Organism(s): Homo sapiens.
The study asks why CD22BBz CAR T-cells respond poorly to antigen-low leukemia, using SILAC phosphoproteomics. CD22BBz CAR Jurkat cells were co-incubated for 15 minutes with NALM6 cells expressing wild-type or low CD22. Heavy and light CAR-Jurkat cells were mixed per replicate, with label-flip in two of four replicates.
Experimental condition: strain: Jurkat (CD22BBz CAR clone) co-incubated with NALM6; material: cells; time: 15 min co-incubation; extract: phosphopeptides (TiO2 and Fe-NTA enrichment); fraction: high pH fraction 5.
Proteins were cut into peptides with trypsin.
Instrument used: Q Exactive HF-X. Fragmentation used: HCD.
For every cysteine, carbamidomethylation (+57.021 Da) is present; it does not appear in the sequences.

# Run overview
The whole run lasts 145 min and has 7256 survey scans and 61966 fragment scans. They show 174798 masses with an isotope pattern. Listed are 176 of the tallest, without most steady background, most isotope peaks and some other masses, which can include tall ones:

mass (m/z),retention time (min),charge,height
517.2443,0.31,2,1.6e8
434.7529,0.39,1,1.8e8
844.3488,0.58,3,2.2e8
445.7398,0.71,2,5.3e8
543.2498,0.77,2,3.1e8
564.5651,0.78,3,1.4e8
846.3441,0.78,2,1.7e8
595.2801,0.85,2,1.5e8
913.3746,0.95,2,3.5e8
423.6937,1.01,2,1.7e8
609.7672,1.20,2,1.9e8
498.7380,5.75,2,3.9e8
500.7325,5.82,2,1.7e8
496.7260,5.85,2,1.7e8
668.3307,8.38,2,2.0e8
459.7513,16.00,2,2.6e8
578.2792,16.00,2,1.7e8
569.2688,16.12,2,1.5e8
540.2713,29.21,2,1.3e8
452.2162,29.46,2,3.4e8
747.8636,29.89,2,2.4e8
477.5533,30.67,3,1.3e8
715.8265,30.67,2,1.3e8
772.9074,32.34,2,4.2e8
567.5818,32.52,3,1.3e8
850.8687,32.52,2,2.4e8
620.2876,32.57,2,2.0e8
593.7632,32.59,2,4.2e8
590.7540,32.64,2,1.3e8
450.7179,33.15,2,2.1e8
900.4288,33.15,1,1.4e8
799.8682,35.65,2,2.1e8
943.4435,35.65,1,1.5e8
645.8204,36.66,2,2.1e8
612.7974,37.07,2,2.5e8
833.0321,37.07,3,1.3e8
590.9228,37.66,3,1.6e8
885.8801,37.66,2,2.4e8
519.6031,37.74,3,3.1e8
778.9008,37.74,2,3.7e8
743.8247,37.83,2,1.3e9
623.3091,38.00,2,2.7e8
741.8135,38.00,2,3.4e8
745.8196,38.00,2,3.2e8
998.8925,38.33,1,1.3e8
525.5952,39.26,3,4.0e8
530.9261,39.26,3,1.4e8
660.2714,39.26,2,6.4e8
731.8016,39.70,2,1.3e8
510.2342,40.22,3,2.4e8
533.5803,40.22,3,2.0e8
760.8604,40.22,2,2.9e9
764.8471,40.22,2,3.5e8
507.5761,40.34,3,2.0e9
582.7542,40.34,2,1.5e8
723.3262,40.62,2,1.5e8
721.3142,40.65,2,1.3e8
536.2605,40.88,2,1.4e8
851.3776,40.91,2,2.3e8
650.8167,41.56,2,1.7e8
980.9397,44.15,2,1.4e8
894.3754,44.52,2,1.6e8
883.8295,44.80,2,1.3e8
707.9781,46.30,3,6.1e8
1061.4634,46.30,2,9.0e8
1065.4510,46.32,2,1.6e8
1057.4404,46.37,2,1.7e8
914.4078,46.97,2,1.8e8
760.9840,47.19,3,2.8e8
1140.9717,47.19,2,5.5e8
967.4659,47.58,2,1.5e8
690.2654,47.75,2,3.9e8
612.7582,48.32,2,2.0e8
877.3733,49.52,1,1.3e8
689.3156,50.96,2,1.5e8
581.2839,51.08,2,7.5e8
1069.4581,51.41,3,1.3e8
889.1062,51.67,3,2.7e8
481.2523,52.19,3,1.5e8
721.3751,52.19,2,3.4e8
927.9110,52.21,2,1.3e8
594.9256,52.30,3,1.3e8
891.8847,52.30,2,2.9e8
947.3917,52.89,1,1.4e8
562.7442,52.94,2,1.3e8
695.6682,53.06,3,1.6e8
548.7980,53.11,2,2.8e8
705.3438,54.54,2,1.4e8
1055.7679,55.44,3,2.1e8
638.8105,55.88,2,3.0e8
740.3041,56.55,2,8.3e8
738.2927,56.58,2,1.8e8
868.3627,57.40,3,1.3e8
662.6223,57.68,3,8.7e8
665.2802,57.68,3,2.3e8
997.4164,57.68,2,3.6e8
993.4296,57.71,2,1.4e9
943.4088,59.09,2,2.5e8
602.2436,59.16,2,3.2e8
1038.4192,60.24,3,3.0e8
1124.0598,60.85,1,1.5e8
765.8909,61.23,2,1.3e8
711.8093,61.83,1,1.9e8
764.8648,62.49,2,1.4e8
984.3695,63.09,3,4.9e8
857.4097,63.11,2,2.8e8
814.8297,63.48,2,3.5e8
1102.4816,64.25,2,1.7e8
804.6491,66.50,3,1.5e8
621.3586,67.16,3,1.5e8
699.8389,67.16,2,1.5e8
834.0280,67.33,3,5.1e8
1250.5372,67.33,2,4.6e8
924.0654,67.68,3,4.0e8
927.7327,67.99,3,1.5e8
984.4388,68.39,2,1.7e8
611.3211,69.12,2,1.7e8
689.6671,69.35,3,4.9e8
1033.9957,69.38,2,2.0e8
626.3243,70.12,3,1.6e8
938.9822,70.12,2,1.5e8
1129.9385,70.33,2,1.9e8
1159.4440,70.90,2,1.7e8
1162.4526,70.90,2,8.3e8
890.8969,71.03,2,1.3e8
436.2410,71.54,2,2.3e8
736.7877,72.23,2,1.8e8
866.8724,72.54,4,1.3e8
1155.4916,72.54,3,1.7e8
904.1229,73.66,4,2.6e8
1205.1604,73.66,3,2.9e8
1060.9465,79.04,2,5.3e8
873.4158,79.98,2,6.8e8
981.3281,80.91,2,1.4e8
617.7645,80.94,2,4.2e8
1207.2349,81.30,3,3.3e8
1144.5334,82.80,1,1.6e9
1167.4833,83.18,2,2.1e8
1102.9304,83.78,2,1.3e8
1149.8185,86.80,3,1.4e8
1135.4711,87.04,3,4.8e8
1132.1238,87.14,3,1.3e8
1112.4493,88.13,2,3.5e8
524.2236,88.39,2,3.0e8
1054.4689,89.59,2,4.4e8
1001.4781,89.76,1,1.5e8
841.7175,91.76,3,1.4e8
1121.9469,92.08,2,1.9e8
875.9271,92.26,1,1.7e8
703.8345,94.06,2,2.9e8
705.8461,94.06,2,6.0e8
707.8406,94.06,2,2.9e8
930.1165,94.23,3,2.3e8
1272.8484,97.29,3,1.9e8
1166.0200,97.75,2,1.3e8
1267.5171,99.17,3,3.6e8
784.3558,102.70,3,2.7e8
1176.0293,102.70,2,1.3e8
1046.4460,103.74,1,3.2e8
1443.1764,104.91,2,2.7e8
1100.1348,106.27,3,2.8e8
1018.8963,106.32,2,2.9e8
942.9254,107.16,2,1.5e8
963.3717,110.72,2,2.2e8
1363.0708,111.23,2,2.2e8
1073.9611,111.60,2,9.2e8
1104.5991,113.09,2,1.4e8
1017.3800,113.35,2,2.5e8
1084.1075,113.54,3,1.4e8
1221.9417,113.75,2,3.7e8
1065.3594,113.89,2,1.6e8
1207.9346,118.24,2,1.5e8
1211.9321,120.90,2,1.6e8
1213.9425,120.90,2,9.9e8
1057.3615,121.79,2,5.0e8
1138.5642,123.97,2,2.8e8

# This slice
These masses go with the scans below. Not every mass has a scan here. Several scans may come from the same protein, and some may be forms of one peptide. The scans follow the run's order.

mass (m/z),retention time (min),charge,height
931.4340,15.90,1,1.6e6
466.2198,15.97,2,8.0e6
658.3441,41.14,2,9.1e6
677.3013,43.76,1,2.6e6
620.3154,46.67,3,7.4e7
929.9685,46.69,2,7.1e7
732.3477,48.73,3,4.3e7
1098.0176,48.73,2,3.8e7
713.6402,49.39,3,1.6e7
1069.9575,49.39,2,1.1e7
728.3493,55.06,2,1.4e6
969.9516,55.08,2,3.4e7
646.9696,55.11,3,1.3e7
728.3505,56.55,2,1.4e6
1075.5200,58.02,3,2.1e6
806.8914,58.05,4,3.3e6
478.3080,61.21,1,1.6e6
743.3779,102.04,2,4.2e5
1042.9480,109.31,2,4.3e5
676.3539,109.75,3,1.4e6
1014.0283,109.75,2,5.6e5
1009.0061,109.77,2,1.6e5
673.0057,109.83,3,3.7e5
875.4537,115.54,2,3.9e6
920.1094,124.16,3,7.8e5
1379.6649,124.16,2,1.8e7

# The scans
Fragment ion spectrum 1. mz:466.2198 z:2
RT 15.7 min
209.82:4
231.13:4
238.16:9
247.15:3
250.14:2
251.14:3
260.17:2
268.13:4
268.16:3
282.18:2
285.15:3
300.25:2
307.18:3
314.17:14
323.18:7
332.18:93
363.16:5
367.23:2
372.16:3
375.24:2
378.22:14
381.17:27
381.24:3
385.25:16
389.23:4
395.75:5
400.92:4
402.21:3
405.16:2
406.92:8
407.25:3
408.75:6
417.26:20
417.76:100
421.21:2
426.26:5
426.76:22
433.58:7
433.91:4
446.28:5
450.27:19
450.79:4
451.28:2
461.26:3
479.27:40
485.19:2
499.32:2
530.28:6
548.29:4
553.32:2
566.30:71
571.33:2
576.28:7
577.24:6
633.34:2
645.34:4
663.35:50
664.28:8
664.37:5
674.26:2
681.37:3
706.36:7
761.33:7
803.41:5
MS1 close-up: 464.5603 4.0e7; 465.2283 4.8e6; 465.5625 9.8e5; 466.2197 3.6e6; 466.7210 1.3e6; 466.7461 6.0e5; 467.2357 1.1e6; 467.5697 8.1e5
ID: GLPSTAS(+79.97)GR(+6.02)
Conf.: confident
Source protein: Casein kinase I isoform delta (CSNK1D, P48730)
Marked peaks: 332.18 [y7-H3PO4²⁺], 566.30 [y6-H3PO4], 663.35 [y7-H3PO4], 479.27 [y5-H3PO4], 381.17 [y7²⁺], 378.22 [y4-H3PO4], 238.16 [y2], 664.28 [y6], 761.33 [y7], 577.24 [y5], 307.18 [y3-H3PO4], 268.16 [b3], 372.16 [y7-H2O²⁺], 405.16 [y3]

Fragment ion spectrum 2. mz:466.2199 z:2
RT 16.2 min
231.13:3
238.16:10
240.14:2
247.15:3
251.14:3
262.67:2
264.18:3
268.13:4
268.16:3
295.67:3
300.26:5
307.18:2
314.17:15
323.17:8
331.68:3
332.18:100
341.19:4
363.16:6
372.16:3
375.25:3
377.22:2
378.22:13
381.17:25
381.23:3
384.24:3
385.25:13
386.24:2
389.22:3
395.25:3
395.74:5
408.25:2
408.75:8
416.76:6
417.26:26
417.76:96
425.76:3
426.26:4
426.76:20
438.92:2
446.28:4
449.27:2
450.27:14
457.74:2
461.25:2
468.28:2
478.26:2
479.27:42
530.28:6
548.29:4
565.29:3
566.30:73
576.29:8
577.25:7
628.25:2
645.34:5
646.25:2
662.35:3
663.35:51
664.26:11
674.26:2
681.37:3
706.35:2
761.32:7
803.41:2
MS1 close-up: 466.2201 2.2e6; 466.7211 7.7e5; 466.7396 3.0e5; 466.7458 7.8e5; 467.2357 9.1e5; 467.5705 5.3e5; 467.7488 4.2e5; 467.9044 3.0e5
Same precursor as scan 1 and at about the same time. Shared peaks include that scan's b3, y2, y5, y7 and y7²⁺.
ID: GLPSTAS(+79.97)GR(+6.02)
Conf.: probable
Alternatives: GLPST(+79.97)ASGR(+6.02) [unlikely]
Source protein: Casein kinase I isoform delta (CSNK1D, P48730)
Marked peaks, assuming the first: 332.18 [y7-H3PO4²⁺], 566.30 [y6-H3PO4], 663.35 [y7-H3PO4], 479.27 [y5-H3PO4], 381.17 [y7²⁺], 378.22 [y4-H3PO4], 238.16 [y2], 761.32 [y7], 577.25 [y5], 268.16 [b3], 372.16 [y7-H2O²⁺], 307.18 [y3-H3PO4], 240.14 [y5-H3PO4²⁺]

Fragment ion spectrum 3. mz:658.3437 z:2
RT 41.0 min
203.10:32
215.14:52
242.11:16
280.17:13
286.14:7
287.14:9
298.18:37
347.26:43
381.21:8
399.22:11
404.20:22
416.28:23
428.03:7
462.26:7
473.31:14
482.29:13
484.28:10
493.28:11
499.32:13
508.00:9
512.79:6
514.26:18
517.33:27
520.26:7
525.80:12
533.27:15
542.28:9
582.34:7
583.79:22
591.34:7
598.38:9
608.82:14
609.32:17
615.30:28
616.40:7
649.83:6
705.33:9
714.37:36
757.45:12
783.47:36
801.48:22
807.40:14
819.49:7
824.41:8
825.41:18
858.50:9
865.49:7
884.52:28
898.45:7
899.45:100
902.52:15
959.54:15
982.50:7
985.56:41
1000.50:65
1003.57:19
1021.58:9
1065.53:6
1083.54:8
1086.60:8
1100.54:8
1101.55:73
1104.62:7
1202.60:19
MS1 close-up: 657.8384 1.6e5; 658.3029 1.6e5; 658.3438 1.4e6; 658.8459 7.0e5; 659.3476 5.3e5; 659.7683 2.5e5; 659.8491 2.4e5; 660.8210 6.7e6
ID: LTTTGQVTS(+79.97)PVK(+4.03)
Conf.: confident
Source protein: DNA ligase 3 (LIG3, P49916)
Marked peaks: 899.45 [y8], 1101.55 [y10], 1000.50 [y9], 215.14 [b2], 347.26 [y3], 298.18 [b3-H2O], 714.37 [y6], 203.10 [int. TT], 615.30 [y5], 517.33 [y5-H3PO4], 416.28 [y4-H3PO4], 801.48 [y8-H3PO4], 1202.60 [y11], 1003.57 [y10-H3PO4], 825.41 [y7-NH3], 514.26 [y4], 902.52 [y9-H3PO4], 399.22 [b4-H2O], 287.14 [int. TGQ], 542.28 [y10-H2O²⁺], 1083.54 [y10-H2O], 616.40 [y6-H3PO4], 982.50 [y9-H2O], 1104.62 [y11-H3PO4], 649.83 [parent-NH3²⁺]

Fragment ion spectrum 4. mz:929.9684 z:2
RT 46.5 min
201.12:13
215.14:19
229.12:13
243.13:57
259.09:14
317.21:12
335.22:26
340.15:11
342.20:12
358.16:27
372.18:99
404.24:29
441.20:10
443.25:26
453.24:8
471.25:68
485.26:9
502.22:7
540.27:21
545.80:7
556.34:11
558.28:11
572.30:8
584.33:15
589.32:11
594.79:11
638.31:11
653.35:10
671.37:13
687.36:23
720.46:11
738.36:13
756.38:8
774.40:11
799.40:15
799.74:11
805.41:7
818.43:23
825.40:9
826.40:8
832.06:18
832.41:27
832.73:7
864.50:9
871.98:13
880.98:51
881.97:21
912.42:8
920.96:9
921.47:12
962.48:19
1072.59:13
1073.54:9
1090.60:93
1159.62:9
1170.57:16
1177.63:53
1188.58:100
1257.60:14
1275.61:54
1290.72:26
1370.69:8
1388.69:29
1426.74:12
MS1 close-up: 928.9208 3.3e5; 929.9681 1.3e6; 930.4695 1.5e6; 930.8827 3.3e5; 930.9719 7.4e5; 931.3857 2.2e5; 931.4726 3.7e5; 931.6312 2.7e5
ID: IEEVLSPEGSPSK(+4.03)S(+79.97)PSK(+4.03)
Conf.: probable
Alternatives: IEEVLSPEGSPSK(+4.03)SPS(+79.97)K(+4.03) [unlikely]
Source protein: Gamma-adducin (ADD3, Q9UEY8)
Marked peaks, assuming the first: 1188.58 [y11], 372.18 [b3], 1090.60 [y11-H3PO4], 471.25 [b4], 243.13 [b2], 1275.61 [y12], 1177.63 [y12-H3PO4], 880.98 [parent-H3PO4²⁺], 1388.69 [y13], 404.24 [y4-H3PO4], 358.16 [int. EEV], 1290.72 [y13-H3PO4], 443.25 [a4], 335.22 [y3], 818.43 [y7], 962.48 [y9], 215.14 [a2], 1170.57 [y11-H2O], 584.33 [b5], 259.09 [int. EE], 1257.60 [y12-H2O], 201.12 [int. LS], 229.12 [int. EV], 671.37 [b6], 1426.74 [b14-H3PO4], 342.20 [int. EVL], 317.21 [y3-H2O], 589.32 [y12-H3PO4²⁺], 340.15 [int. EEV-H2O], 556.34 [a5], 638.31 [y12²⁺], 594.79 [y11²⁺], 653.35 [b6-H2O], 864.50 [y9-H3PO4], 920.96 [parent-H2O²⁺], 453.24 [y8²⁺], 545.80 [y11-H3PO4²⁺], 502.22 [y4]

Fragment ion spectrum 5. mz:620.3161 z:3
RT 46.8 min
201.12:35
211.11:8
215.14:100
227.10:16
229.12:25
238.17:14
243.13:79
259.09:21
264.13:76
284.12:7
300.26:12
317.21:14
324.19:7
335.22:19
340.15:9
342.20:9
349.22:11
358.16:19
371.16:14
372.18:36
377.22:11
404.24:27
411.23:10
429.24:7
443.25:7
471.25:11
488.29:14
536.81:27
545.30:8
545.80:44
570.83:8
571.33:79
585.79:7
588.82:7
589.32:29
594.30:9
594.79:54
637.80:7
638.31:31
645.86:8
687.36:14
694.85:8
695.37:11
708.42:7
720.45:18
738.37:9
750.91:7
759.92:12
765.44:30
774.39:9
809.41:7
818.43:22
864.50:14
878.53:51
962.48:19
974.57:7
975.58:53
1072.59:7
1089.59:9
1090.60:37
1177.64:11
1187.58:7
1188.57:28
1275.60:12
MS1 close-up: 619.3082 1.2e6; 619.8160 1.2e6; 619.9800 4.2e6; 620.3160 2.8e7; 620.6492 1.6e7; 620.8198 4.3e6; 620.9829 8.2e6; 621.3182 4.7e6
The same neutral mass as scan 4, in a different charge state and at about the same time. The peaks in common include that scan's b4, y3, y7, y9, y11, y11²⁺, y12 and y12²⁺.
ID: IEEVLSPEGSPSK(+4.03)S(+79.97)PSK(+4.03)
Conf.: probable
Alternatives: IEEVLSPEGSPS(+79.97)K(+4.03)SPSK(+4.03) [unlikely]
Source protein: Gamma-adducin (ADD3, Q9UEY8)
Marked peaks, assuming the first: 215.14 [a2], 243.13 [b2], 594.79 [y11²⁺], 545.80 [y11-H3PO4²⁺], 1090.60 [y11-H3PO4], 372.18 [b3], 201.12 [int. LS], 638.31 [y12²⁺], 589.32 [y12-H3PO4²⁺], 1188.57 [y11], 404.24 [y4-H3PO4], 229.12 [int. EV], 818.43 [y7], 259.09 [int. EE], 962.48 [y9], 358.16 [int. EEV], 335.22 [y3], 720.45 [y7-H3PO4], 227.10 [int. PE], 864.50 [y9-H3PO4], 317.21 [y3-H2O], 371.16 [int. SPEG], 238.17 [y2], 759.92 [y15-H3PO4²⁺], 1275.60 [y12], 471.25 [b4], 1177.64 [y12-H3PO4], 340.15 [int. EEV-H2O], 342.20 [int. EVL], 645.86 [y13-H3PO4²⁺], 694.85 [y13²⁺], 211.11 [int. EV-H2O], 284.12 [int. PEG], 443.25 [a4], 324.19 [int. EVL-H2O], 429.24 [int. EVLS], 585.79 [y11-H2O²⁺]

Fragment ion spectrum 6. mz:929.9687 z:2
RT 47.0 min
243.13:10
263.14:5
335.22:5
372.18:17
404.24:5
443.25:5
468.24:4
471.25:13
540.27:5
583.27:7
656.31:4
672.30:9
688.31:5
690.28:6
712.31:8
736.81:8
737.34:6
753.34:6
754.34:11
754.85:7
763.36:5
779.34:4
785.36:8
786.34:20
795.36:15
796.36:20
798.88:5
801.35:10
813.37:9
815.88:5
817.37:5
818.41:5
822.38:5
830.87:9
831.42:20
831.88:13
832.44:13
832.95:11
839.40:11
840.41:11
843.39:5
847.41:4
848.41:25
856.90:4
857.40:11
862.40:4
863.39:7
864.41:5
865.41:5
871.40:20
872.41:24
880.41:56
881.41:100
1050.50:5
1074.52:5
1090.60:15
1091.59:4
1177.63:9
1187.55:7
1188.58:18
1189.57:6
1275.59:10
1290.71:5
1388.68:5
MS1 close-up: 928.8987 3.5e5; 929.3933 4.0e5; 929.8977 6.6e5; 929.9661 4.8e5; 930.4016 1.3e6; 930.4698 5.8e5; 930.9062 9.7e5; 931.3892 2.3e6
The same precursor as scan 4 and at about the same time. Recurring here: scan 4's b2, b3, b4, y3 and y11.
ID: IEEVLSPEGSPSK(+4.03)S(+79.97)PSK(+4.03)
Conf.: probable
Alternatives: IEEVLSPEGSPSK(+4.03)SPS(+79.97)K(+4.03) [unlikely]
Source protein: Gamma-adducin (ADD3, Q9UEY8)
Marked peaks, assuming the first: 1188.58 [y11], 372.18 [b3], 1090.60 [y11-H3PO4], 471.25 [b4], 754.34 [b14-NH3²⁺], 243.13 [b2], 1177.63 [y12-H3PO4], 335.22 [y3], 404.24 [y4-H3PO4], 1290.71 [y13-H3PO4], 443.25 [a4], 864.41 [y16-H2O²⁺]

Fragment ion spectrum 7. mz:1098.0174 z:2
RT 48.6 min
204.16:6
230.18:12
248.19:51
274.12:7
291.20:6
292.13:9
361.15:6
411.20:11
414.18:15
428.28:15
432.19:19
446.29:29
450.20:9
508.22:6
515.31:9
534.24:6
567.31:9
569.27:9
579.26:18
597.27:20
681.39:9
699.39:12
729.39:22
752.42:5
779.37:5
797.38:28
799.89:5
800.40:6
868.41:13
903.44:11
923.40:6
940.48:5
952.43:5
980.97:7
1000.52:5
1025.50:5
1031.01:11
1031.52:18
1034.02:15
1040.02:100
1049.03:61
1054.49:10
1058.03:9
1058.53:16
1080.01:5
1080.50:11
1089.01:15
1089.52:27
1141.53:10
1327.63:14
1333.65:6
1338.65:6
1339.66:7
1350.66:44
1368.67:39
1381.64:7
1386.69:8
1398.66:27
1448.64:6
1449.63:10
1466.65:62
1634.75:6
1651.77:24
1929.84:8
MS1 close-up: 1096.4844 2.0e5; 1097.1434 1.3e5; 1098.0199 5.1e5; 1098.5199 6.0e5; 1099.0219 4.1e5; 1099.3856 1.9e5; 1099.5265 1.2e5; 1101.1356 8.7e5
ID: FSGFSAK(+4.03)PNNSGEAPSS(+79.97)PTPK(+4.03)
Conf.: probable
Source protein: DNA ligase 3 (LIG3, P49916)
Marked peaks: 1466.65 [y14], 1049.03 [parent-H3PO4²⁺], 248.19 [y2], 1368.67 [y14-H3PO4], 446.29 [y4], 797.38 [y7], 1089.52 [parent-NH3²⁺], 1398.66 [b14], 1651.77 [b17-H3PO4], 729.39 [b7], 597.27 [b6], 579.26 [b6-H2O], 428.28 [y4-H2O], 1089.01 [parent-H2O²⁺], 1327.63 [b13], 868.41 [y8], 230.18 [y2-H2O], 699.39 [y7-H3PO4], 1449.63 [y14-NH3], 292.13 [b3], 515.31 [y5-H3PO4], 569.27 [a6], 1929.84 [b19-H2O], 274.12 [b3-H2O], 1381.64 [b14-NH3], 980.97 [y19²⁺], 291.20 [int. SAK(+4.03)], 508.22 [b5-H2O], 1448.64 [y14-H2O], 800.40 [y15²⁺ 13C], 204.16 [int. AK(+4.03)], 779.37 [y7-H2O], 940.48 [b9], 799.89 [y15²⁺]

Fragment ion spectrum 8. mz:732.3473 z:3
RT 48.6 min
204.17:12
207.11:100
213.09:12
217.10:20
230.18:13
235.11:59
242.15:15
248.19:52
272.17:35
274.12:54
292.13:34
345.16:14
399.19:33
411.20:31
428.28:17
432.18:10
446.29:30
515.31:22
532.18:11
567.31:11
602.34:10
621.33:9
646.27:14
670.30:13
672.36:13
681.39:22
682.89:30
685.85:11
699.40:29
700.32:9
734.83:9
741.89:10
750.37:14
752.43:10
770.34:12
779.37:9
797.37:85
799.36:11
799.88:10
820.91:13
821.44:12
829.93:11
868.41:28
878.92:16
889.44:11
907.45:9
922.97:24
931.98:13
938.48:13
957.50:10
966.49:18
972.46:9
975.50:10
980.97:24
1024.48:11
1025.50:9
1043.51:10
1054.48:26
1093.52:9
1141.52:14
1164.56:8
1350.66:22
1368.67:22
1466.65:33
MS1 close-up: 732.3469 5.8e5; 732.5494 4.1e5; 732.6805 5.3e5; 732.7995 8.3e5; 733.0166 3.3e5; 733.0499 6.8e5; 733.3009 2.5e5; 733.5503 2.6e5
Same neutral mass as scan 7, at another charge and at about the same time. Shared peaks include that scan's b3, y2, y4, y7, y8, y14 and y19²⁺.
ID: FSGFSAK(+4.03)PNNSGEAPSS(+79.97)PTPK(+4.03)
Conf.: probable
Alternatives: FSGFSAK(+4.03)PNNSGEAPSSPT(+79.97)PK(+4.03) [unlikely]
Source protein: DNA ligase 3 (LIG3, P49916)
Marked peaks, assuming the first: 207.11 [a2], 797.37 [y7], 235.11 [b2], 274.12 [b3-H2O], 248.19 [y2], 292.13 [b3], 399.19 [y7²⁺], 1466.65 [y14], 446.29 [y4], 699.40 [y7-H3PO4], 868.41 [y8], 1054.48 [y10], 980.97 [y19²⁺], 515.31 [y5-H3PO4], 1368.67 [y14-H3PO4], 217.10 [b2-H2O], 428.28 [y4-H2O], 878.92 [y17²⁺], 1141.52 [y11], 931.98 [y19-H3PO4²⁺], 230.18 [y2-H2O], 204.17 [int. AK(+4.03)], 829.93 [y17-H3PO4²⁺], 1024.48 [y20²⁺], 975.50 [y20-H3PO4²⁺], 779.37 [y7-H2O], 700.32 [y6]

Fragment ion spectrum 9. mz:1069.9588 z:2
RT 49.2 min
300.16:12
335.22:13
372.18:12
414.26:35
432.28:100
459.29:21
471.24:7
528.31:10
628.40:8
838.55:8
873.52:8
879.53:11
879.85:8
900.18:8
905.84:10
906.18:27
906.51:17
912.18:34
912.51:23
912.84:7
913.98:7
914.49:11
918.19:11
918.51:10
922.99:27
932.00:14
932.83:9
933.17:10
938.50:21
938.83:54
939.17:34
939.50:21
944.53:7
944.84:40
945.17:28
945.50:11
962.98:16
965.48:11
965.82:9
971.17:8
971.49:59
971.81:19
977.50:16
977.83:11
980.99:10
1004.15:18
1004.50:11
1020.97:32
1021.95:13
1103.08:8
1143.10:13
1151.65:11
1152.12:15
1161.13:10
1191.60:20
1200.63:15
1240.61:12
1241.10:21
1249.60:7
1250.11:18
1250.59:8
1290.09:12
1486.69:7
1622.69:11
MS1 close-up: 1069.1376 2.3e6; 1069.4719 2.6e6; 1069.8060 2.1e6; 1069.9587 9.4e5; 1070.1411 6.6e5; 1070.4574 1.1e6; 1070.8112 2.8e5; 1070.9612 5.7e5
ID: IEEVLSPEGS(+79.97)PS(+79.97)KS(+79.97)PSKK
Conf.: unlikely
Alternatives: IEEVLS(+79.97)PEGS(+79.97)PSKS(+79.97)PSKK [unlikely]
Source protein: Gamma-adducin (ADD3, Q9UEY8), if the peptide is right
Marked peaks, assuming the first: 1020.97 [parent-H3PO4²⁺], 459.29 [y4], 372.18 [b3], 528.31 [y5-H3PO4], 471.24 [b4]

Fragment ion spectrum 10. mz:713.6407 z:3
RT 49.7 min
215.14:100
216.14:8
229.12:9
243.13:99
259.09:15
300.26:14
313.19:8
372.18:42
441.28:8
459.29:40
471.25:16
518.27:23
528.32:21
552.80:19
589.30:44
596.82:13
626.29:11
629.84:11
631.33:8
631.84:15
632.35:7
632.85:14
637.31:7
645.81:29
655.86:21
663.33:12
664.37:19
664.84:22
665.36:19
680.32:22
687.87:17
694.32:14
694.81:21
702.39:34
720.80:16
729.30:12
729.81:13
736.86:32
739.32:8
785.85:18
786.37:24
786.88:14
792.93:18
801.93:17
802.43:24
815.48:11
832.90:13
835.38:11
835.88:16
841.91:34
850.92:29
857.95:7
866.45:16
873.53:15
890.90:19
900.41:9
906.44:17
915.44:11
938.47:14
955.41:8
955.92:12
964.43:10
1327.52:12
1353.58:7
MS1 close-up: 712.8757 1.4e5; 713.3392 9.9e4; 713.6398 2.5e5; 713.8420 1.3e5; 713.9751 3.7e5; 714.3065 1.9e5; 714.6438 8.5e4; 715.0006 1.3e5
Compared with scan 5, the neutral mass is about 279.97 Da heavier. Shared peaks include scan 5's b2, b3 and b4.
ID: IEEVLS(+79.97)PEGS(+79.97)PSKS(+79.97)PSKK
Conf.: probable
Source protein: Gamma-adducin (ADD3, Q9UEY8)
Marked peaks: 215.14 [a2], 243.13 [b2], 372.18 [b3], 459.29 [y4], 645.81 [y12-H3PO4²⁺], 694.81 [y12²⁺], 528.32 [y5-H3PO4], 785.85 [y14-H3PO4²⁺], 471.25 [b4], 835.88 [y15-H3PO4²⁺ 13C], 938.47 [y8], 729.30 [y13-H3PO4²⁺], 626.29 [y5], 835.38 [y15-H3PO4²⁺], 964.43 [y17-H3PO4²⁺], 313.19 [int. PSK], 441.28 [y4-H2O]

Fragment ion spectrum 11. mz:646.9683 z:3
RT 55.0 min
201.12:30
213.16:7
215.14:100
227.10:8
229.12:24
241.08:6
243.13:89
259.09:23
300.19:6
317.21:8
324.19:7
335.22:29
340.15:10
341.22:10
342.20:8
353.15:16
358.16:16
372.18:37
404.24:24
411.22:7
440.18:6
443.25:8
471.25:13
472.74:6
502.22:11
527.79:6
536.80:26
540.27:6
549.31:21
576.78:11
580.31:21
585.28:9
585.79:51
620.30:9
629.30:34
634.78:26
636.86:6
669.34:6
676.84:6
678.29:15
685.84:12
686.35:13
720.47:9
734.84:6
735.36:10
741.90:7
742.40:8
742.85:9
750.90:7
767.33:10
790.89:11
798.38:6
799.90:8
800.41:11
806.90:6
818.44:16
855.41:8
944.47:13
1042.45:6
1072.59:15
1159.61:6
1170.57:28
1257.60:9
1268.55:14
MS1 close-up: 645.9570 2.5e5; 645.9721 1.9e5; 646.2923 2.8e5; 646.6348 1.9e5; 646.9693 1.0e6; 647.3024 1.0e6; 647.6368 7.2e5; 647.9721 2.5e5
Compared with scan 5, this peptide measures about 79.96 Da heavier. Recurring here: scan 5's b2, b3, b4 and y3. Shifted by that mass, divided by the ion's charge: scan 5's y9 to 1042.45, y11 to 1268.55, y11²⁺ to 634.78, y12²⁺ to 678.29, y13²⁺ to 734.84.
ID: IEEVLSPEGS(+79.97)PSK(+4.03)S(+79.97)PSK(+4.03)
Conf.: probable
Alternatives: IEEVLSPEGSPS(+79.97)K(+4.03)S(+79.97)PSK(+4.03) [unlikely]
Source protein: Gamma-adducin (ADD3, Q9UEY8)
Marked peaks, assuming the first: 215.14 [a2], 243.13 [b2], 585.79 [y11-H3PO4²⁺], 372.18 [b3], 629.30 [y12-H3PO4²⁺], 201.12 [int. LS], 335.22 [y3], 1170.57 [y11-H3PO4], 634.78 [y11²⁺], 404.24 [y4-H3PO4], 229.12 [int. EV], 259.09 [int. EE], 358.16 [int. EEV], 678.29 [y12²⁺], 1268.55 [y11], 944.47 [y9-H3PO4], 471.25 [b4], 686.35 [y13-H3PO4²⁺ 13C], 685.84 [y13-H3PO4²⁺], 800.41 [y15-H3PO4²⁺ 13C], 502.22 [y4], 340.15 [int. EEV-H2O], 1257.60 [y12-H3PO4], 443.25 [a4], 227.10 [int. PE], 799.90 [y15-H3PO4²⁺], 342.20 [int. EVL], 317.21 [y3-H2O], 213.16 [int. VL], 324.19 [int. EVL-H2O], 241.08 [int. EE-H2O], 734.84 [y13²⁺], 300.19 [int. VLS], 472.74 [y9-H3PO4²⁺], 1042.45 [y9]

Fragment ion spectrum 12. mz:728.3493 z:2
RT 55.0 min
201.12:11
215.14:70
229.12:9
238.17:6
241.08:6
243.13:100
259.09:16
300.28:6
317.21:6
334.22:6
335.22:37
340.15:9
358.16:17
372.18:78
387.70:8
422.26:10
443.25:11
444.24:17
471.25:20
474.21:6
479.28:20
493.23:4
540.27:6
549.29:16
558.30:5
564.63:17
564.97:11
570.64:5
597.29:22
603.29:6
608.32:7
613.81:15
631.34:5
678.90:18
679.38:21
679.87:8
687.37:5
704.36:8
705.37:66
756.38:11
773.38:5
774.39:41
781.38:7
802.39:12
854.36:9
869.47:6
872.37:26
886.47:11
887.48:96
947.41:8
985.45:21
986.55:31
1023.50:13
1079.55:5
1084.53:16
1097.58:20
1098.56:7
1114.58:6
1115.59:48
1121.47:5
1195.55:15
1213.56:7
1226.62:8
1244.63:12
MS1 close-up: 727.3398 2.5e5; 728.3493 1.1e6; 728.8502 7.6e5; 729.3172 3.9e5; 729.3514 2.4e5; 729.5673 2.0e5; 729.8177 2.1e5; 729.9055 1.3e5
Compared with scan 4, this peptide measures about 403.24 Da lighter. Recurring here: scan 4's b2, b3, b4 and y3. Shifted by that mass: scan 4's y12 to 872.37 (y8 here), y13 to 985.45 (y9 here).
ID: IEEVLS(+79.97)PEGSPSK(+4.03)
Conf.: confident
Source protein: Gamma-adducin (ADD3, Q9UEY8)
Marked peaks: 243.13 [b2], 887.48 [y9-H3PO4], 372.18 [b3], 215.14 [a2], 705.37 [y7], 1115.59 [y11-H3PO4], 774.39 [y8-H3PO4], 335.22 [y3], 986.55 [y10-H3PO4], 872.37 [y8], 985.45 [y9], 479.28 [y5], 471.25 [b4], 358.16 [int. EEV], 444.24 [y9-H3PO4²⁺], 259.09 [int. EE], 1084.53 [y10], 1195.55 [y11-H2O], 1023.50 [b10-H3PO4], 1244.63 [y12-H3PO4], 443.25 [a4], 201.12 [int. EV-CO], 422.26 [y4], 229.12 [int. EV], 854.36 [y8-H2O], 340.15 [int. EEV-H2O], 387.70 [y8-H3PO4²⁺], 1213.56 [y11], 608.32 [y6], 238.17 [y2], 241.08 [int. EE-H2O], 317.21 [y3-H2O], 1121.47 [b10], 687.37 [y7-H2O], 558.30 [y11-H3PO4²⁺], 493.23 [y9²⁺]

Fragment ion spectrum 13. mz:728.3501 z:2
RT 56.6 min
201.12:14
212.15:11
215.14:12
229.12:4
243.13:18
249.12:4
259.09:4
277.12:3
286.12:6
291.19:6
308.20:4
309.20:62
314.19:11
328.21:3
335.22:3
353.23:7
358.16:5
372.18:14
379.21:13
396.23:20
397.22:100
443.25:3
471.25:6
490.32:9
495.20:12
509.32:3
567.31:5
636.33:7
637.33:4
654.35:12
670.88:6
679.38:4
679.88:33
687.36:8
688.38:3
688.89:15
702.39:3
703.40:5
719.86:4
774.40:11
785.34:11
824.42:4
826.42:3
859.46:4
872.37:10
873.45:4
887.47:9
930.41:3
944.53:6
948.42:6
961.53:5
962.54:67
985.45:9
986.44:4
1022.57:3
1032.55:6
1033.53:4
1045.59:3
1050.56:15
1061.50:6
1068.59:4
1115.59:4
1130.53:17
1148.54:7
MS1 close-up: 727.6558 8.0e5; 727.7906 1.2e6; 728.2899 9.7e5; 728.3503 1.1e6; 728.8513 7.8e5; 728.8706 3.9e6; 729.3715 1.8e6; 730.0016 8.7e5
Same precursor as scan 12, but 2 min later. A modification may sit on another residue here, which would move the fragments between the two sites. Shared peaks include that scan's b2, b3, b4, y3, y8 and y9.
ID: IEEVLSPEGS(+79.97)PSK(+4.03)
Conf.: probable
Alternatives: IEEVLS(+79.97)PEGSPSK(+4.03) [unlikely]
Source protein: Gamma-adducin (ADD3, Q9UEY8)
Marked peaks, assuming the first: 243.13 [b2], 372.18 [b3], 215.14 [a2], 785.34 [y7], 774.40 [y8-H3PO4], 872.37 [y8], 985.45 [y9], 887.47 [y9-H3PO4], 687.36 [y7-H3PO4], 471.25 [b4], 1115.59 [y11-H3PO4], 335.22 [y3], 443.25 [a4]

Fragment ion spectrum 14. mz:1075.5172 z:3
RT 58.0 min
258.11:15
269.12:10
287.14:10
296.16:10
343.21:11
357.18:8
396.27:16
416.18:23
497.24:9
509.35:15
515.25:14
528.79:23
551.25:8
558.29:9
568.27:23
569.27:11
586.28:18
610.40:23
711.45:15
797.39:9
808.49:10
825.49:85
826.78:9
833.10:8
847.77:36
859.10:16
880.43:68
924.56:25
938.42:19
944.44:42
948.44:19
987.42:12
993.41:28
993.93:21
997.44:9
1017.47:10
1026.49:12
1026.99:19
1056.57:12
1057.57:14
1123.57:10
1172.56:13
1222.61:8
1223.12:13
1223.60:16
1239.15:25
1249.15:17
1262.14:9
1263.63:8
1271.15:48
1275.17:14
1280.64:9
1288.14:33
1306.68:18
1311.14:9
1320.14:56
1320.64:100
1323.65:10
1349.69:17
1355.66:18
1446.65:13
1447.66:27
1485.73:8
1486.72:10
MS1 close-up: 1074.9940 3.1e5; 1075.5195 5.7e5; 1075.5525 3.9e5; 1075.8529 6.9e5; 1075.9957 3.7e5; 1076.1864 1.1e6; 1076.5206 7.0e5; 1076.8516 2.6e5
ID: GTQEVAPPTPLTPTSHTANTS(+79.97)PR(+6.02)PVSGM(+15.99)ER(+6.02)
Conf.: possible
Alternatives: GTQEVAPPTPLTPTS(+79.97)HTANTSPR(+6.02)PVSGM(+15.99)ER(+6.02) [unlikely]; GTQEVAPPTPLT(+79.97)PTSHTANTSPR(+6.02)PVSGM(+15.99)ER(+6.02) [unlikely]
Source protein: Casein kinase I isoform delta (CSNK1D, P48730), if the peptide is right
Marked peaks, assuming the first: 1320.64 [y24²⁺ 13C], 1320.14 [y24²⁺], 1271.15 [y24-H3PO4²⁺], 1288.14 [y24-CH4SO²⁺], 416.18 [b4], 568.27 [b6-H2O], 528.79 [y9²⁺], 1306.68 [y25-H3PO4²⁺], 586.28 [b6], 1355.66 [y25²⁺], 515.25 [b5], 1223.12 [y23-H3PO4²⁺ 13C], 1172.56 [y21²⁺], 1056.57 [y9], 569.27 [b6-NH3], 1123.57 [y21-H3PO4²⁺], 296.16 [int. PPT], 269.12 [b3-H2O], 287.14 [b3], 1311.14 [y24-H2O²⁺], 558.29 [a6], 497.24 [b5-H2O], 797.39 [y7], 357.18 [int. QEV], 1222.61 [y23-H3PO4²⁺]

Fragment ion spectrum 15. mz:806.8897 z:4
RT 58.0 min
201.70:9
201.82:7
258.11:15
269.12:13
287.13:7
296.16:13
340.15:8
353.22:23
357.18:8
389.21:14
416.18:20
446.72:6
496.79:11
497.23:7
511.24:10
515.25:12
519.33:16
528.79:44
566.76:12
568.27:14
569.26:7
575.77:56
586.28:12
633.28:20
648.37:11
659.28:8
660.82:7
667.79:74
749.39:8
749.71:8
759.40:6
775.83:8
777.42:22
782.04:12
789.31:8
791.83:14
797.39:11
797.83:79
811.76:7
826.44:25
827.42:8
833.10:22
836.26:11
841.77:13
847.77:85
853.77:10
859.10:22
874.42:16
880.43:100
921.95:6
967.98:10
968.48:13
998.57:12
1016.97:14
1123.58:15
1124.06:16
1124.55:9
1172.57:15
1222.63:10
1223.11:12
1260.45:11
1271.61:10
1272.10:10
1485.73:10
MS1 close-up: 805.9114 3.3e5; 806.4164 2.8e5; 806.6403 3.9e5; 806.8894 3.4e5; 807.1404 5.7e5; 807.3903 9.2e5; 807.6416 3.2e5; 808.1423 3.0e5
ID: GTQEVAPPTPLTPTSHTANTS(+79.97)PR(+6.02)PVSGM(+15.99)ER(+6.02)
Conf.: possible
Alternatives: GTQEVAPPTPLTPTS(+79.97)HTANTSPR(+6.02)PVSGM(+15.99)ER(+6.02) [unlikely]; GTQEVAPPTPLTPT(+79.97)SHTANTSPR(+6.02)PVSGM(+15.99)ER(+6.02) [unlikely]; GTQEVAPPTPLTPTSHT(+79.97)ANTSPR(+6.02)PVSGM(+15.99)ER(+6.02) [unlikely]
Source protein: Casein kinase I isoform delta (CSNK1D, P48730)
Marked peaks, assuming the first: 880.43 [y24³⁺], 528.79 [y9²⁺], 416.18 [b4], 1172.57 [y21²⁺], 1123.58 [y21-H3PO4²⁺], 1016.97 [y18²⁺], 568.27 [b6-H2O], 296.16 [int. PPT], 269.12 [b3-H2O], 968.48 [y18-H3PO4²⁺ 13C], 586.28 [b6], 782.04 [y21³⁺], 515.25 [b5], 496.79 [y9-CH4SO²⁺], 797.39 [y7], 1222.63 [y23-H3PO4²⁺], 1271.61 [y23²⁺], 967.98 [y18-H3PO4²⁺], 357.18 [int. QEV], 287.13 [b3]

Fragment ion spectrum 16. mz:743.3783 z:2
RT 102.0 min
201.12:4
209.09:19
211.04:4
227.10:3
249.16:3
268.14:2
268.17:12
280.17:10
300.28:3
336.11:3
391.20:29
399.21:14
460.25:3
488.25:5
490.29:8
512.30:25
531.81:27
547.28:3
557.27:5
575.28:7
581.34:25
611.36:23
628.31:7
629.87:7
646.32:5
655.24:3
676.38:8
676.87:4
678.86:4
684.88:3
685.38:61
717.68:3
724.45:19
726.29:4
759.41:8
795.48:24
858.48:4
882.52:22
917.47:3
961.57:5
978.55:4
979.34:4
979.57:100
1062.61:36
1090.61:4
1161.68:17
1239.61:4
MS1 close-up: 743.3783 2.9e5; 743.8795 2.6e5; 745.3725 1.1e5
ID: EPVT(+79.97)PSALVLMSR(+6.02)
Conf.: confident
Source protein: Aurora kinase B (AURKB, Q96GD4)
Marked peaks: 979.57 [y9], 1062.61 [y10-H3PO4], 531.81 [y10-H3PO4²⁺], 581.34 [y11-H3PO4²⁺], 512.30 [y4], 795.48 [y7], 611.36 [y5], 882.52 [y8], 724.45 [y6], 209.09 [b2-H2O], 1161.68 [y11-H3PO4], 399.21 [y3], 268.17 [y2], 490.29 [y9²⁺], 629.87 [y12-H3PO4²⁺], 961.57 [y9-H2O], 678.86 [y12²⁺], 227.10 [b2]

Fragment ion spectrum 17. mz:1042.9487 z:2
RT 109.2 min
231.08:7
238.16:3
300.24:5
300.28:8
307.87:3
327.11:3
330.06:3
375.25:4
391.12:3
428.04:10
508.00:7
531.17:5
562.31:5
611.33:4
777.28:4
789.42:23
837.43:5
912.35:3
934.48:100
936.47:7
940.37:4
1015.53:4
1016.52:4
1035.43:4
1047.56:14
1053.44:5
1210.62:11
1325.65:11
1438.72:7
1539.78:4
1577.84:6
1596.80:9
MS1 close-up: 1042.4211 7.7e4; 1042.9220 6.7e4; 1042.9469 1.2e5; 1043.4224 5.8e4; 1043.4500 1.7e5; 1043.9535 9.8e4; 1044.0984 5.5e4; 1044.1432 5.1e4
ID: T(+79.97)M(+15.99)CGTLDYLPPEMIEGR(+6.02)
Conf.: confident
Source protein: Aurora kinase B (AURKB, Q96GD4) (or a close relative)
Marked peaks: 934.48 [y8], 1047.56 [y9], 1325.65 [y11], 1210.62 [y10], 1596.80 [y14], 1438.72 [y12], 231.08 [b2-H3PO4], 837.43 [y7], 1053.44 [b9-H3PO4], 611.33 [y5], 1539.78 [y13], 777.28 [b7-H3PO4], 940.37 [b8-H3PO4], 238.16 [y2], 391.12 [b3-H3PO4]

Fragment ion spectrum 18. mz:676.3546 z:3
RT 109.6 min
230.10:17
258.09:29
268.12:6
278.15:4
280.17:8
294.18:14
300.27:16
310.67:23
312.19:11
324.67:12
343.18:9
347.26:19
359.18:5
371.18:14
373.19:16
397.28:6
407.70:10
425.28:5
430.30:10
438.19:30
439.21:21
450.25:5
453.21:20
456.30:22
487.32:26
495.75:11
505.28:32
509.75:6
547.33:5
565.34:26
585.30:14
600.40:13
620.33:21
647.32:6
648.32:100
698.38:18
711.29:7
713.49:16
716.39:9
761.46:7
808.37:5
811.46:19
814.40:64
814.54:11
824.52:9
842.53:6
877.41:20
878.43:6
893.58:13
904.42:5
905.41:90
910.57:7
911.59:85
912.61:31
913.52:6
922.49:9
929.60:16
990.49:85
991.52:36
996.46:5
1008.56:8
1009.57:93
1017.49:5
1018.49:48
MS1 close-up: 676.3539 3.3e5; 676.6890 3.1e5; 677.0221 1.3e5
ID: DR(+6.02)CPLPCIPTLIGT(+79.97)PVK(+4.03)
Conf.: confident
Source protein: Rac GTPase-activating protein 1 (RACGAP1, Q9H0H5)
Marked peaks: 648.32 [b5], 1009.57 [y9], 905.41 [b7], 990.49 [a8], 911.59 [y9-H3PO4], 1018.49 [b8], 505.28 [y9²⁺], 438.19 [b3], 258.09 [int. CP], 487.32 [y5-H3PO4], 456.30 [y9-H3PO4²⁺], 620.33 [a5], 453.21 [b7²⁺], 877.41 [a7], 347.26 [y3], 811.46 [y7], 698.38 [y6], 230.10 [int. CP-CO], 373.19 [b6²⁺], 713.49 [y7-H3PO4], 294.18 [int. IPT-H2O], 371.18 [int. CPL], 585.30 [y5], 600.40 [y6-H3PO4], 324.67 [b5²⁺], 814.54 [y8-H3PO4], 312.19 [int. IPT], 430.30 [y4-H3PO4], 268.12 [b4²⁺], 509.75 [b8²⁺], 425.28 [int. IPTL], 278.15 [b2]

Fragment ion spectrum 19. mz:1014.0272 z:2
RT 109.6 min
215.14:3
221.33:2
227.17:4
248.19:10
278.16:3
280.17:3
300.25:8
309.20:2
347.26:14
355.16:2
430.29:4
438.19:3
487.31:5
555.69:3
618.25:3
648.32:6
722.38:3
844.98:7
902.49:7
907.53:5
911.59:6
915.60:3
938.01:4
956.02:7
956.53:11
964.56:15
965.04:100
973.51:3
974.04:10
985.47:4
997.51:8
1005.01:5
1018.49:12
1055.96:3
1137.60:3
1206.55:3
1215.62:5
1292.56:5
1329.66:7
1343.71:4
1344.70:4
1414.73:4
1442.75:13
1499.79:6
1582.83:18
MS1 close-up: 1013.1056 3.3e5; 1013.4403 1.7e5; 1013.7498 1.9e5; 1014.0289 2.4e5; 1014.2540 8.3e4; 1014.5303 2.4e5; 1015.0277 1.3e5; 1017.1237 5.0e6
Same neutral mass as scan 18, in a different charge state and at about the same time. The peaks in common include that scan's b2, b3, b5, b8 and y3.
ID: DR(+6.02)CPLPCIPTLIGT(+79.97)PVK(+4.03)
Conf.: confident
Source protein: Rac GTPase-activating protein 1 (RACGAP1, Q9H0H5)
Marked peaks: 965.04 [parent-H3PO4²⁺], 1582.83 [b14-H3PO4], 347.26 [y3], 1442.75 [b12], 1018.49 [b8], 956.53 [y16²⁺], 1329.66 [b11], 1499.79 [b13], 648.32 [b5], 911.59 [y9-H3PO4], 907.53 [y16-H3PO4²⁺], 487.31 [y5-H3PO4], 1005.01 [parent-H2O²⁺], 430.29 [y4-H3PO4], 227.17 [int. LI], 278.16 [b2], 438.19 [b3], 215.14 [int. TL]

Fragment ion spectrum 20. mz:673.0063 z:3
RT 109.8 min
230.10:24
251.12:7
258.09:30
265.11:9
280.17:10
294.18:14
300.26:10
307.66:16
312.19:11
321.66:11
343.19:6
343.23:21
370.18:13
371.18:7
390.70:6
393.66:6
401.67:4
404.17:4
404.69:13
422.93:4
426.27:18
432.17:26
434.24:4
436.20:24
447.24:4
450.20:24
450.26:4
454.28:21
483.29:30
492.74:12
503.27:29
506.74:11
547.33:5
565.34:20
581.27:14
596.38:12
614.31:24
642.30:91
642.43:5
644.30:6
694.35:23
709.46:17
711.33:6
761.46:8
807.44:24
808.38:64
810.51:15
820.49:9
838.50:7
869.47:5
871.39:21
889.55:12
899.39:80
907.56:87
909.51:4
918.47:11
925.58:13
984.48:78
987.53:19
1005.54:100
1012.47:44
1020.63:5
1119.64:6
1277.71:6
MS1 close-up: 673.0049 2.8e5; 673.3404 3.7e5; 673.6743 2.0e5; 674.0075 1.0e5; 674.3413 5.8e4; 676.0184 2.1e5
ID: DRCPLPCIPTLIGT(+79.97)PVK
Conf.: confident
Source protein: Rac GTPase-activating protein 1 (RACGAP1, Q9H0H5)
Marked peaks: 1005.54 [y9], 642.30 [b5], 907.56 [y9-H3PO4], 899.39 [b7], 984.48 [a8], 1012.47 [b8], 258.09 [int. CP], 483.29 [y5-H3PO4], 503.27 [y9²⁺], 432.17 [b3], 230.10 [int. CP-CO], 450.20 [b7²⁺], 614.31 [a5], 807.44 [y7], 694.35 [y6], 343.23 [y3], 871.39 [a7], 454.28 [y9-H3PO4²⁺], 987.53 [y9-H2O], 426.27 [y4-H3PO4], 709.46 [y7-H3PO4], 810.51 [y8-H3PO4], 581.27 [y5], 294.18 [int. IPT-H2O], 370.18 [b6²⁺], 596.38 [y6-H3PO4], 321.66 [b5²⁺], 312.19 [int. IPT], 506.74 [b8²⁺], 265.11 [b4²⁺], 371.18 [int. CPL], 404.17 [a3]

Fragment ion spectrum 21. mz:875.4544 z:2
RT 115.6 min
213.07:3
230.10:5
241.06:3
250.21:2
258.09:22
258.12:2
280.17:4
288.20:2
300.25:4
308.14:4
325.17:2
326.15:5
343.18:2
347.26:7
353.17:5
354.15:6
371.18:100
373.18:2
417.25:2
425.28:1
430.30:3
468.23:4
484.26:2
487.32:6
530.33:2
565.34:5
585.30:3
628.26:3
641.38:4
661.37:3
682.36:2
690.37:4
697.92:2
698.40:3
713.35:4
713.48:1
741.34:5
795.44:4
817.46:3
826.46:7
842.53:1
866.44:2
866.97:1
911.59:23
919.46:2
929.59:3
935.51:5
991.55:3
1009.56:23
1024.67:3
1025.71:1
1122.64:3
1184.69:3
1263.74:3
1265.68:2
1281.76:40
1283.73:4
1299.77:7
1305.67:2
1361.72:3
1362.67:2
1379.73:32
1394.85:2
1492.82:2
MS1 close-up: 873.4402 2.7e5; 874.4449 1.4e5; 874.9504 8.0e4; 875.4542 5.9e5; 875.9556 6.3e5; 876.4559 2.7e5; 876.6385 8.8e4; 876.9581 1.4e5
Against scan 19, the neutral mass is about 277.15 Da lighter. Shared peaks include scan 19's y3. Shifted by that mass: scan 19's b5 to 371.18 (b3 here), b8 to 741.34 (b6 here).
ID: CPLPCIPTLIGT(+79.97)PVK(+4.03)
Conf.: confident
Source protein: Rac GTPase-activating protein 1 (RACGAP1, Q9H0H5)
Marked peaks: 371.18 [b3], 1281.76 [y12-H3PO4], 1379.73 [y12], 1009.56 [y9], 911.59 [y9-H3PO4], 258.09 [b2], 826.46 [parent-H3PO4²⁺], 347.26 [y3], 487.32 [y5-H3PO4], 230.10 [a2], 353.17 [b3-H2O], 741.34 [b6], 690.37 [y12²⁺], 641.38 [y12-H3PO4²⁺], 713.35 [a6], 795.44 [y14²⁺], 468.23 [b4], 1184.69 [y11-H3PO4], 1122.64 [y10], 1024.67 [y10-H3PO4], 585.30 [y5], 1361.72 [y12-H2O], 628.26 [b5], 430.30 [y4-H3PO4], 991.55 [y9-H2O], 1394.85 [y13-H3PO4], 682.36 [int. PCIPTL], 1305.67 [b12-H3PO4], 484.26 [int. LPCI], 866.44 [parent-H2O²⁺], 1492.82 [y13], 697.92 [y13-H3PO4²⁺], 250.21 [y2], 343.18 [a3], 425.28 [int. IPTL]

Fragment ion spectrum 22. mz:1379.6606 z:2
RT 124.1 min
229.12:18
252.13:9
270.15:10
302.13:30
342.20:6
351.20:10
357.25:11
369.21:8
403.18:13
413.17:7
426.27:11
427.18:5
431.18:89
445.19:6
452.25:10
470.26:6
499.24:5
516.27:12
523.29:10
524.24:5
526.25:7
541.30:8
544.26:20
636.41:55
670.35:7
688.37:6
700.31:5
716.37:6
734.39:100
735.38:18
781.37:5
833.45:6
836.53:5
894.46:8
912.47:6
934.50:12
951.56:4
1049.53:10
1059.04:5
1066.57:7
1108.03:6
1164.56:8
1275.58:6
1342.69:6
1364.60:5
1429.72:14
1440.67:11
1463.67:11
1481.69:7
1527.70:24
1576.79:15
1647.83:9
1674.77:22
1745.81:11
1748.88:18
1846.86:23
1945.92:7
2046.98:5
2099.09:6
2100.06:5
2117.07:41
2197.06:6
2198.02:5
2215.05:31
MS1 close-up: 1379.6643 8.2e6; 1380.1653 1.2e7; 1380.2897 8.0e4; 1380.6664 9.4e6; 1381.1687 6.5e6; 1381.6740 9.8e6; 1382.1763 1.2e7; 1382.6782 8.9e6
ID: SDVEIPATVTAFSFEDDTVPLS(+79.97)PLK
Conf.: confident
Source protein: Gamma-adducin (ADD3, Q9UEY8)
Marked peaks: 734.39 [y6], 431.18 [b4], 636.41 [y6-H3PO4], 2117.07 [y20-H3PO4], 2215.05 [y20], 302.13 [b3], 1527.70 [y13], 1846.86 [y16], 1674.77 [y14], 544.26 [b5], 229.12 [int. VE], 1748.88 [y16-H3PO4], 1576.79 [y14-H3PO4], 1429.72 [y13-H3PO4], 403.18 [a4], 934.50 [y8], 516.27 [a5], 357.25 [y3], 426.27 [y4-H3PO4], 1440.67 [y12], 1745.81 [y15], 1049.53 [y9], 270.15 [int. PAT], 252.13 [int. PAT-H2O], 1647.83 [y15-H3PO4], 1164.56 [y10], 369.21 [int. PATV], 541.30 [int. PATVTA], 894.46 [b9-H2O], 526.25 [b5-H2O], 413.17 [b4-H2O], 1066.57 [y10-H3PO4], 1945.92 [y17], 470.26 [int. PATVT], 1108.03 [y20²⁺], 1275.58 [y11-H2O], 342.20 [int. VEI], 912.47 [b9], 833.45 [y7], 2197.06 [y20-H2O], 1342.69 [y12-H3PO4], 716.37 [y6-H2O], 836.53 [y8-H3PO4], 2046.98 [y18], 1059.04 [y20-H3PO4²⁺], 2198.02 [y20-NH3], 951.56 [y9-H3PO4]

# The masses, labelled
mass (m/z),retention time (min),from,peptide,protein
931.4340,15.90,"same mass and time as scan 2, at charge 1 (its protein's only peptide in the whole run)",GLPSTAS(+79.97)GR(+6.02) (site uncertain),CSNK1D (rests on one peptide)
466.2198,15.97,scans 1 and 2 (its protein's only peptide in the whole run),GLPSTAS(+79.97)GR(+6.02),CSNK1D (rests on one peptide)
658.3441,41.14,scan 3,LTTTGQVTS(+79.97)PVK(+4.03),LIG3
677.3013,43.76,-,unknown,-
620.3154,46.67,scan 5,IEEVLSPEGSPSK(+4.03)S(+79.97)PSK(+4.03) (site uncertain),ADD3
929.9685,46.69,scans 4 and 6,IEEVLSPEGSPSK(+4.03)S(+79.97)PSK(+4.03) (site uncertain),ADD3
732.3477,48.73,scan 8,FSGFSAK(+4.03)PNNSGEAPSS(+79.97)PTPK(+4.03) (site uncertain),LIG3
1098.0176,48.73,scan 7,FSGFSAK(+4.03)PNNSGEAPSS(+79.97)PTPK(+4.03),LIG3
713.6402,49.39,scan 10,IEEVLS(+79.97)PEGS(+79.97)PSKS(+79.97)PSKK,ADD3
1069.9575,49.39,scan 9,IEEVLSPEGS(+79.97)PS(+79.97)KS(+79.97)PSKK (only a guess),"ADD3, if the peptide is right"
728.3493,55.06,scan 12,IEEVLS(+79.97)PEGSPSK(+4.03),ADD3
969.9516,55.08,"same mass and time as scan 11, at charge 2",IEEVLSPEGS(+79.97)PSK(+4.03)S(+79.97)PSK(+4.03) (site uncertain),ADD3
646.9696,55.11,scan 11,IEEVLSPEGS(+79.97)PSK(+4.03)S(+79.97)PSK(+4.03) (site uncertain),ADD3
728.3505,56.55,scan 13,IEEVLSPEGS(+79.97)PSK(+4.03) (site uncertain),ADD3
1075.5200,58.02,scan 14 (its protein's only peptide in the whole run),GTQEVAPPTPLTPTSHTANTS(+79.97)PR(+6.02)PVSGM(+15.99)ER(+6.02) (uncertain),"CSNK1D, if the peptide is right (rests on one peptide)"
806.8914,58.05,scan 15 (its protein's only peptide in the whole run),GTQEVAPPTPLTPTSHTANTS(+79.97)PR(+6.02)PVSGM(+15.99)ER(+6.02) (site uncertain),CSNK1D (rests on one peptide)
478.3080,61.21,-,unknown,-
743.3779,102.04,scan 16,EPVT(+79.97)PSALVLMSR(+6.02),AURKB
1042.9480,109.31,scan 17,T(+79.97)M(+15.99)CGTLDYLPPEMIEGR(+6.02),AURKB (or a close relative)
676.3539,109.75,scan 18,DR(+6.02)CPLPCIPTLIGT(+79.97)PVK(+4.03),RACGAP1
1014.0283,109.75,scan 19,DR(+6.02)CPLPCIPTLIGT(+79.97)PVK(+4.03),RACGAP1
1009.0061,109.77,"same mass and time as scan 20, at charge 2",DRCPLPCIPTLIGT(+79.97)PVK,RACGAP1
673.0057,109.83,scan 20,DRCPLPCIPTLIGT(+79.97)PVK,RACGAP1
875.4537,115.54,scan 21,CPLPCIPTLIGT(+79.97)PVK(+4.03),RACGAP1
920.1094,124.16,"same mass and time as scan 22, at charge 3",SDVEIPATVTAFSFEDDTVPLS(+79.97)PLK,ADD3
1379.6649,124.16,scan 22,SDVEIPATVTAFSFEDDTVPLS(+79.97)PLK,ADD3

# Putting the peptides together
- Scans 1, 2 and 15: 2 peptides of Casein kinase I isoform delta (CSNK1D, P48730). These scans cover residues 325-333 and 336-365 of its 415 residues. Scan 14 may belong here too.
- Scans 3, 7 and 8: 2 peptides of DNA ligase 3 (LIG3, P49916). These scans cover residues 202-213 and 226-246 of its 1009 residues.
- Scans 4, 5, 6, 10, 11, 12, 13 and 22: 4 peptides of Gamma-adducin (ADD3, Q9UEY8). These scans cover residues 402-426 and 668-685 of its 706 residues. Scan 9 may belong here too.
- Scans 16 and 17: 2 peptides of Aurora kinase B (AURKB, Q96GD4). These scans cover residues 32-44 and 232-248 of its 344 residues. 1 of the peptides could also come from a close relative.
- Scans 18, 19, 20 and 21: 2 peptides of Rac GTPase-activating protein 1 (RACGAP1, Q9H0H5). These scans cover residues 329-345 of its 632 residues.